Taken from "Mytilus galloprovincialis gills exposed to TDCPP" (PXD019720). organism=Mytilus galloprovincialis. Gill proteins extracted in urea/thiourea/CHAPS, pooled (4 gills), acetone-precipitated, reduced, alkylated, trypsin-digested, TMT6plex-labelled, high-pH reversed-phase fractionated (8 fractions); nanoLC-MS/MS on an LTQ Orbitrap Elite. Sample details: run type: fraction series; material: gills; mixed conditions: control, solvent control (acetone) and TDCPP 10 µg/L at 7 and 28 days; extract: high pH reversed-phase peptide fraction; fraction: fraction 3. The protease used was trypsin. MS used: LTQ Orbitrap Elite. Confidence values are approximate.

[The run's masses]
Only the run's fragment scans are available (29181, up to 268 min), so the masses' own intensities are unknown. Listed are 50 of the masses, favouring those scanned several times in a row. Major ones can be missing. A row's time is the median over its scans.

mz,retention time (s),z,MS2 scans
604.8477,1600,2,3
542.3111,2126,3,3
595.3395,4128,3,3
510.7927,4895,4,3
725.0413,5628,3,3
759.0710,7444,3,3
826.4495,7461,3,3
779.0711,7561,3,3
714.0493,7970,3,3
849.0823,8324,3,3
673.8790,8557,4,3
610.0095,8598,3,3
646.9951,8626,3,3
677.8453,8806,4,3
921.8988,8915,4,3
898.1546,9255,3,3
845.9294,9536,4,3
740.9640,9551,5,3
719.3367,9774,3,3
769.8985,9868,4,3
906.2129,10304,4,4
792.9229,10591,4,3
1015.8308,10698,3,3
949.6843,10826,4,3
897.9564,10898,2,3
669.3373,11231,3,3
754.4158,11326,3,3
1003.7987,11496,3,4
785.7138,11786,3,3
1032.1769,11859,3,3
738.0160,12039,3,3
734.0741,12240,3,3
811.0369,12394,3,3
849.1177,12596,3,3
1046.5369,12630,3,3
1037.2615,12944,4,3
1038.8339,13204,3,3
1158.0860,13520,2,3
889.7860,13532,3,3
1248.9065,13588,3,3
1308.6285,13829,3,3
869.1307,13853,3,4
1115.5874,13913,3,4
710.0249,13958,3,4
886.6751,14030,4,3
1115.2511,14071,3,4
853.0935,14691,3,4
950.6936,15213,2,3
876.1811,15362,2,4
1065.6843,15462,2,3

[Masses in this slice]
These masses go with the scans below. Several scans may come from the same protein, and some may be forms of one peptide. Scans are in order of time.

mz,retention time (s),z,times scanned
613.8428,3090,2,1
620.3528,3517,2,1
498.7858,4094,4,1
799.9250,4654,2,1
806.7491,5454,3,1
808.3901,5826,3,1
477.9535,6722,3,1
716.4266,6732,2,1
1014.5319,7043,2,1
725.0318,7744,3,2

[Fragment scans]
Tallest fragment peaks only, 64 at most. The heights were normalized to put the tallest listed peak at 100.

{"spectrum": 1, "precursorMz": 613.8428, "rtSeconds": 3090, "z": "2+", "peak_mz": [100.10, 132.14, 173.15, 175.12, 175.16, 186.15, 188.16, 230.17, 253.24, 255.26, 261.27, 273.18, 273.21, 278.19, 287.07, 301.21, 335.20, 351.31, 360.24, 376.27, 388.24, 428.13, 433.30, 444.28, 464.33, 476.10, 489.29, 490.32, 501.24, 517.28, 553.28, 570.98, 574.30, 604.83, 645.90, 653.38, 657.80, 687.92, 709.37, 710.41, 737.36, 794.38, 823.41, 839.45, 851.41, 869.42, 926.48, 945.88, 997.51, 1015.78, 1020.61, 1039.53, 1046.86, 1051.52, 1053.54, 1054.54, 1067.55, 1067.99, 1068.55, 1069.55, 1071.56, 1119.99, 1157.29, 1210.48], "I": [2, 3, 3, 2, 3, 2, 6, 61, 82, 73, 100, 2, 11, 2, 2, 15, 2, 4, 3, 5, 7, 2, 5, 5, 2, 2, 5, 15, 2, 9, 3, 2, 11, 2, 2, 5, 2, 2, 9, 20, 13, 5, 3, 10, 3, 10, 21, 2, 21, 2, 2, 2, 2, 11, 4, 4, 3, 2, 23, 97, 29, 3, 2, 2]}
Best candidate: [TMT6plex]-ASEGYGGK[TMT6plex]
Confidence: 0.99
Lower-ranked matches: -
Peak labels: y1 376.27; y2 433.30; y3 490.32; y4 653.38; y5 710.41; y6 839.45; y7 926.48; b1 301.21; b2 388.24; b3 517.28; b4 574.30; b5 737.36; b6 794.38; b7 851.41; a1 273.21; a2 360.24; a3 489.29; a5 709.37; whole tag 230.17

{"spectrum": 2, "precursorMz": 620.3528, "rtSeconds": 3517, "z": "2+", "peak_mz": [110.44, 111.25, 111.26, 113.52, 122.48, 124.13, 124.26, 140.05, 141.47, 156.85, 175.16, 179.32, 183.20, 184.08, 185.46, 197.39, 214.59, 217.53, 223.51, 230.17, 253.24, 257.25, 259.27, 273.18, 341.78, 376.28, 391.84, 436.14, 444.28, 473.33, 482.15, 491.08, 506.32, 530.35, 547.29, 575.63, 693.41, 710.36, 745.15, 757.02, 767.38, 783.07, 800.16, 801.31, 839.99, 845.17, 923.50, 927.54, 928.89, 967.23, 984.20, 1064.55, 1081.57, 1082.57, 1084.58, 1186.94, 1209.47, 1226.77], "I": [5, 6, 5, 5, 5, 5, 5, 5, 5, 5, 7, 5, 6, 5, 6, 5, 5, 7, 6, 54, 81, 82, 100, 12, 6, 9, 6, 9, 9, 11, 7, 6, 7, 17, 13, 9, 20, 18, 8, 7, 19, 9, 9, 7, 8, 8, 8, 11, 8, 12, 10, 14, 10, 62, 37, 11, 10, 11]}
Best candidate: [TMT6plex]-STEYGPK[TMT6plex]
Confidence: 0.90
Lower-ranked matches: -
Peak labels: y1 376.28; y2 473.33; y3 530.35; y4 693.41; y6 923.50; b3 547.29; b4 710.36; b5 767.38; whole tag 230.17

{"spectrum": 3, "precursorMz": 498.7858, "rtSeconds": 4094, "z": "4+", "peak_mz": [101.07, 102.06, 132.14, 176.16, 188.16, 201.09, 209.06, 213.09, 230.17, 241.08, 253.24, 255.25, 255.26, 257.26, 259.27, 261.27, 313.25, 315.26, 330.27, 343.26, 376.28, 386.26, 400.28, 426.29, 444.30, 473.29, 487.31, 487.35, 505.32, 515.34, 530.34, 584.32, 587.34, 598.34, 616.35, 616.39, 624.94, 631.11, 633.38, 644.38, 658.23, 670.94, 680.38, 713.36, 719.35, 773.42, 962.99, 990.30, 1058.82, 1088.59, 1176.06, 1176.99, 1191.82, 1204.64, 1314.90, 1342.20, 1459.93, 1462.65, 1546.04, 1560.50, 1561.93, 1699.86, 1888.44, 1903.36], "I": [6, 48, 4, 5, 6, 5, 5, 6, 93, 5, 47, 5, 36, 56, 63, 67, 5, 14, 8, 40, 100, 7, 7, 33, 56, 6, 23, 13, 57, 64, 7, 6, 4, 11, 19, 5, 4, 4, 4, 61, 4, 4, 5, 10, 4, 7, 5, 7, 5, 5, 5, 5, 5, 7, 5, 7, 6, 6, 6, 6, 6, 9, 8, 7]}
Best candidate: [TMT6plex]-LTAEEK[TMT6plex]DNQEK[TMT6plex]
Confidence: 0.99
Lower-ranked matches: -
Peak labels: y1 376.28; y2 505.32; y3 633.38; b1 343.26; b2 444.30; b3 515.34; b4 644.38; b5 773.42; b8++ 680.38; y2-H2O 487.31; y3-NH3 616.35; b2-H2O 426.29; a1 315.26; a3 487.35; a4 616.39; int(AE) 201.09; int(K[TMT6plex]D) 473.29; int(K[TMT6plex]DN) 587.34; Imm-Q 101.07; Imm-E 102.06; whole tag 230.17

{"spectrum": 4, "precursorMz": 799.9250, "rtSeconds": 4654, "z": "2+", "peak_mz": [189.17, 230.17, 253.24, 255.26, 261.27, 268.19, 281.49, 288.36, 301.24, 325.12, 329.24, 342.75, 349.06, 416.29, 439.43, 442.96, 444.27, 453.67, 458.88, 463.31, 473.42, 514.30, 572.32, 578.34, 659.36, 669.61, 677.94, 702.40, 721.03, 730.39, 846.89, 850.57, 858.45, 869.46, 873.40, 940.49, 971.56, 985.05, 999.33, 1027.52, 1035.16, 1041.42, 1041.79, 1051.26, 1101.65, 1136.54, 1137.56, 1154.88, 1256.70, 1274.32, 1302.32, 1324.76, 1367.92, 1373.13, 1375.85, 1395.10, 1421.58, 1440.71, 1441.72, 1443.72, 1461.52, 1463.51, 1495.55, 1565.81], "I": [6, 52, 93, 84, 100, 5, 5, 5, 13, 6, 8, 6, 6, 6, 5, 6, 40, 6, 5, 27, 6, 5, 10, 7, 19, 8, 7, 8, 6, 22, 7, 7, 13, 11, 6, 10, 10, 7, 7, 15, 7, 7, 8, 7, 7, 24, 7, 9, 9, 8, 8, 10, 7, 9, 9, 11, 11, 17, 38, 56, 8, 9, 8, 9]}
Best candidate: [TMT6plex]-VDQSAAGYDSK[TMT6plex]
Confidence: 0.99
Lower-ranked matches: -
Peak labels: y2 463.31; y3 578.34; y6 869.46; y7 940.49; y8 1027.52; b1 329.24; b2 444.27; b3 572.32; b4 659.36; b5 730.39; b7 858.45; b9 1136.54; y9-H2O 1137.56; a1 301.24; a5 702.40; whole tag 230.17

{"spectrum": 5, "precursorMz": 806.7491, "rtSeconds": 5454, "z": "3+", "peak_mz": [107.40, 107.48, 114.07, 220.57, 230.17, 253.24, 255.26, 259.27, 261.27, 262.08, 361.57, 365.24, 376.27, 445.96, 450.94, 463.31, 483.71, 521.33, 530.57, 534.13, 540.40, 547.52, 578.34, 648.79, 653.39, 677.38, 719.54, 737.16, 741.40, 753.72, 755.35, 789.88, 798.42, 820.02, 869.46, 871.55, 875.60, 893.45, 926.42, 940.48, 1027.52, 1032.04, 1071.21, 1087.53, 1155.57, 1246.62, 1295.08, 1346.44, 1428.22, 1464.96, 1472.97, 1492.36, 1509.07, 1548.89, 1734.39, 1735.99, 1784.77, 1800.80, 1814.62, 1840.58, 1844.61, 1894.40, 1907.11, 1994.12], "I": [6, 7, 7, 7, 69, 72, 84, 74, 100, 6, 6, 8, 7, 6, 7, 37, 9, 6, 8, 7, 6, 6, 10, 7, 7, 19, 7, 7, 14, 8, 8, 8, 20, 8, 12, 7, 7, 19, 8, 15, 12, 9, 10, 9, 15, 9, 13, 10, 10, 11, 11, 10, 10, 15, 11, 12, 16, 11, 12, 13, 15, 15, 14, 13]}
Compared with scan 4, the neutral mass is about 819.39 Da heavier. Shared peaks include scan 4's y2, y3, y6, y7 and y8.
Best candidate: [TMT6plex]-YGVQTDRVDQSAAGYDSK[TMT6plex]
Confidence: 0.99
Lower-ranked matches: -
Peak labels: y1 376.27; y2 463.31; y3 578.34; y4 741.40; y5 798.42; y6 869.46; y7 940.48; y8 1027.52; y9 1155.57; b4 677.38; b6 893.45; b9-NH3 1246.62; a1 365.24; a3 521.33; whole tag 230.17

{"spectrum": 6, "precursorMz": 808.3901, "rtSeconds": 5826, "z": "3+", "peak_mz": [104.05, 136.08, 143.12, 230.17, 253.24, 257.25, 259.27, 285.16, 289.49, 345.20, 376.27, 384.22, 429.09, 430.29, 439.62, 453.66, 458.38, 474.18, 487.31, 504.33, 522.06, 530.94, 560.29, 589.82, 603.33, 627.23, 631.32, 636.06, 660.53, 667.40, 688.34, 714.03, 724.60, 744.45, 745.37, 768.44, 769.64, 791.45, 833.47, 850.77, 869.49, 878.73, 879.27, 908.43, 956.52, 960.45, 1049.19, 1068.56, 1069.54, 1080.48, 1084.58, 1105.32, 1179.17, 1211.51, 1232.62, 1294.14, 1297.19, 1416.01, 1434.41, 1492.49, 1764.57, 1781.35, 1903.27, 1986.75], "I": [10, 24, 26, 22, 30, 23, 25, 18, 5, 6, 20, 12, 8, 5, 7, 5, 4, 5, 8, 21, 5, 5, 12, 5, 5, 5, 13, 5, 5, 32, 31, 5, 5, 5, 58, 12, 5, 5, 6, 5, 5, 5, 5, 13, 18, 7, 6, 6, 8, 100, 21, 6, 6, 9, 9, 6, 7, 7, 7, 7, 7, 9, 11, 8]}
Best candidate: [TMT6plex]-DQSAGGYGDMQGASTTYQK[TMT6plex]
Confidence: 0.99
Lower-ranked matches: -
Peak labels: y1 376.27; y2 504.33; y3 667.40; y4 768.44; y5 869.49; y6 956.52; y8 1084.58; b1 345.20; b3 560.29; b4 631.32; b5 688.34; b6 745.37; b7 908.43; b9 1080.48; b10 1211.51; y2-NH3 487.31; a4 603.33; Imm-M 104.05; Imm-Y 136.08; whole tag 230.17

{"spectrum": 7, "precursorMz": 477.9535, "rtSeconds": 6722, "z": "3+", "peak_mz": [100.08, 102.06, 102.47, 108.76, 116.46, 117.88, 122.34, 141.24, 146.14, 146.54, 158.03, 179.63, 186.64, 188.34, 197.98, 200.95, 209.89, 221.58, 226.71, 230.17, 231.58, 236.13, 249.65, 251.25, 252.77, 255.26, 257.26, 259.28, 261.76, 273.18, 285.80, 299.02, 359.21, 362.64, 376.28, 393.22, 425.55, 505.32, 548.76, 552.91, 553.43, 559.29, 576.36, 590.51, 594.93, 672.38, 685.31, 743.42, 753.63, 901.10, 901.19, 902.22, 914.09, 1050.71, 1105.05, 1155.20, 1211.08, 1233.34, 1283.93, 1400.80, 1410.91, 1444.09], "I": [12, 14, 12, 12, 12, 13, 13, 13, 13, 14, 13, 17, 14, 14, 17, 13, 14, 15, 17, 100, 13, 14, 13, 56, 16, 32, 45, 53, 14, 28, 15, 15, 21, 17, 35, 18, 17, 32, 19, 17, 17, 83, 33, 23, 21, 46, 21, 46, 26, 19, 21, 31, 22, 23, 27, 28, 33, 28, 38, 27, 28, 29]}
Best candidate: [TMT6plex]-EEAIALAEK[TMT6plex]
Confidence: 0.99
Lower-ranked matches: -
Peak labels: y1 376.28; y2 505.32; y3 576.36; b1 359.21; b3 559.29; b4 672.38; b5 743.42; Imm-E 102.06; whole tag 230.17

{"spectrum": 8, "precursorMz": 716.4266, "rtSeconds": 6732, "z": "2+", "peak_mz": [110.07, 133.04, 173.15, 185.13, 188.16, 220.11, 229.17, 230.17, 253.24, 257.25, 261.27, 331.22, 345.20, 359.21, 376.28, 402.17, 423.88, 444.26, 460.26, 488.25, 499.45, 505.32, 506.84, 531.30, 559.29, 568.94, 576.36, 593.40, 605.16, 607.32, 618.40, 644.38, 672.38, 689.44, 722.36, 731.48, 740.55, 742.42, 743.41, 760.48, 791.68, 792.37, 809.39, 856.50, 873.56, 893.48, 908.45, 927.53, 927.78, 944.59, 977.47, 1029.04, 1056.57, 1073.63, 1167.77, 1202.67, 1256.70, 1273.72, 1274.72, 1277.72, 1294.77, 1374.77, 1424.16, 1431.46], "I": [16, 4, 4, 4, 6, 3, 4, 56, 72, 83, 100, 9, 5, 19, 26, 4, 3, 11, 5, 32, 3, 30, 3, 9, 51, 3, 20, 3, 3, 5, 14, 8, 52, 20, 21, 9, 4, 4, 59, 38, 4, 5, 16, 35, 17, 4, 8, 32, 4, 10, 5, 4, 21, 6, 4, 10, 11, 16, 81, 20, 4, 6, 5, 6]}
The same neutral mass as scan 7, at another charge and at about the same time. Recurring here: that scan's b1, b3, b4, b5, y1, y2 and y3.
Best candidate: [TMT6plex]-EEAIALAEK[TMT6plex]
Confidence: 0.99
Lower-ranked matches: -
Peak labels: y1 376.28; y2 505.32; y3 576.36; y4 689.44; y5 760.48; y6 873.56; y7 944.59; y8 1073.63; b1 359.21; b2 488.25; b3 559.29; b4 672.38; b5 743.41; b6 856.50; b7 927.53; b8 1056.57; a1 331.22; a2 460.26; a3 531.30; a4 644.38; int(AI) 185.13; whole tag 230.17

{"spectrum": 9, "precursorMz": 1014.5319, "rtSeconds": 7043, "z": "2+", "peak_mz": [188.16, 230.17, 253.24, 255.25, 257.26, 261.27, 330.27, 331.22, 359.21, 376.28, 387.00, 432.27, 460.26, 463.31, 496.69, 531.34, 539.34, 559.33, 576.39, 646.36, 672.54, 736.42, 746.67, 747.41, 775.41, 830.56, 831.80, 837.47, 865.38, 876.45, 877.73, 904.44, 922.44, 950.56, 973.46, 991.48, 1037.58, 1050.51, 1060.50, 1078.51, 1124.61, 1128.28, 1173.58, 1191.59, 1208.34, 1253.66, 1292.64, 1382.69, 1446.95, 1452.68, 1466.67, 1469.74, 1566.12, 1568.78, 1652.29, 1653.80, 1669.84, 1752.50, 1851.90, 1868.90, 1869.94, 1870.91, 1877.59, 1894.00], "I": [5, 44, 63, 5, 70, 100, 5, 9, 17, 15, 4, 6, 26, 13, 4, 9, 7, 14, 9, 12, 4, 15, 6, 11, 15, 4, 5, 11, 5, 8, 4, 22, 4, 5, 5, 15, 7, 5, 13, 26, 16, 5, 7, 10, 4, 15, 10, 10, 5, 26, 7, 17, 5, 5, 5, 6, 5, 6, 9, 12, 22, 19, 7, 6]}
Best candidate: [TMT6plex]-ETVSEESSLTC[Carbamidomethyl]LSK[TMT6plex]
Confidence: 0.99
Lower-ranked matches: -
Peak labels: y1 376.28; y2 463.31; y3 576.39; y4 736.42; y5 837.47; y6 950.56; y7 1037.58; y8 1124.61; y9 1253.66; y10 1382.69; y11 1469.74; y12 1568.78; y13 1669.84; b1 359.21; b2 460.26; b3 559.33; b4 646.36; b5 775.41; b6 904.44; b7 991.48; b8 1078.51; b9 1191.59; b10 1292.64; b11 1452.68; b7-H2O 973.46; b8-H2O 1060.50; b9-H2O 1173.58; a1 331.22; a2 432.27; a3 531.34; a5 747.41; a6 876.45; a8 1050.51; whole tag 230.17

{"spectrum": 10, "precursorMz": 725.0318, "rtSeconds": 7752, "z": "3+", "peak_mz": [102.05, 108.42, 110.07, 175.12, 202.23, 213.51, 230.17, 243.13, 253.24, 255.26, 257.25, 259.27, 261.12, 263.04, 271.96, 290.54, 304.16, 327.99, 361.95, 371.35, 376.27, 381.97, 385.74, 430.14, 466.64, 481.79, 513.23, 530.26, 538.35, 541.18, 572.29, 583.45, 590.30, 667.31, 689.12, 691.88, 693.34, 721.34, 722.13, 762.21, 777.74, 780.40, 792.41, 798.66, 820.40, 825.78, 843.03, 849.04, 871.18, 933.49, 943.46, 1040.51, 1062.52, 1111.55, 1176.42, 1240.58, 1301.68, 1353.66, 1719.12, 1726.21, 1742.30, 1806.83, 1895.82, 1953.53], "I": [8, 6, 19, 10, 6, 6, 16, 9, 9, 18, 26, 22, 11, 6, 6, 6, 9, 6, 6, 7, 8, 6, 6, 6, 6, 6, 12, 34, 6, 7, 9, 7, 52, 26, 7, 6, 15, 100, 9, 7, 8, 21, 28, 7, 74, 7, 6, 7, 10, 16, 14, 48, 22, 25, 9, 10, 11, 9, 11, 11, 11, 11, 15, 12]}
Best candidate: [TMT6plex]-SDGTMVLEAPYLHPEER
Confidence: 0.99
Lower-ranked matches: -
Peak labels: y1 175.12; y2 304.16; y4 530.26; y5 667.31; y6 780.40; y7 943.46; y8 1040.51; y9 1111.55; y11 1353.66; b4 590.30; b5 721.34; b6 820.40; b7 933.49; b8 1062.52; y4-NH3 513.23; b4-H2O 572.29; a5 693.34; a6 792.41; int(LE) 243.13; int(PY) 261.12; Imm-E 102.05; Imm-H 110.07; whole tag 230.17

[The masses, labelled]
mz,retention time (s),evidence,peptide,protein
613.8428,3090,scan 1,[TMT6plex]-ASEGYGGK[TMT6plex],Cortactin (A0A8B6BP95)
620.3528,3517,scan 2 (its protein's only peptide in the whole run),[TMT6plex]-STEYGPK[TMT6plex],Uncharacterized protein (A0A8B6FRJ0) (rests on one peptide)
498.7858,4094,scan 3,[TMT6plex]-LTAEEK[TMT6plex]DNQEK[TMT6plex],Elongation factor 2 (A0A8B6EYD8)
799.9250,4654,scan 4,[TMT6plex]-VDQSAAGYDSK[TMT6plex],Cortactin (A0A8B6BP95)
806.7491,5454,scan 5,[TMT6plex]-YGVQTDRVDQSAAGYDSK[TMT6plex],Cortactin (A0A8B6BP95)
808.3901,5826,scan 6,[TMT6plex]-DQSAGGYGDMQGASTTYQK[TMT6plex],Cortactin (A0A8B6BP95)
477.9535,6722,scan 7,[TMT6plex]-EEAIALAEK[TMT6plex],Elongation factor 2 (A0A8B6EYD8)
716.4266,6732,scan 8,[TMT6plex]-EEAIALAEK[TMT6plex],Elongation factor 2 (A0A8B6EYD8)
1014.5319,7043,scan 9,[TMT6plex]-ETVSEESSLTC[Carbamidomethyl]LSK[TMT6plex],Elongation factor 2 (A0A8B6EYD8)
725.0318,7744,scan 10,[TMT6plex]-SDGTMVLEAPYLHPEER,Small heat shock protein 24.1 (G3GAE5)

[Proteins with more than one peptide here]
- Scans 1, 4, 5 and 6: 4 peptides of Cortactin (MGAL_10B060792, A0A8B6BP95). These scans cover residues 178-185, 445-462 and 490-508 of its 723 residues.
- Scans 3, 7, 8 and 9: 3 peptides of Elongation factor 2 (MGAL_10B026869, A0A8B6EYD8). These scans cover residues 294-302, 307-317 and 565-578 of its 842 residues.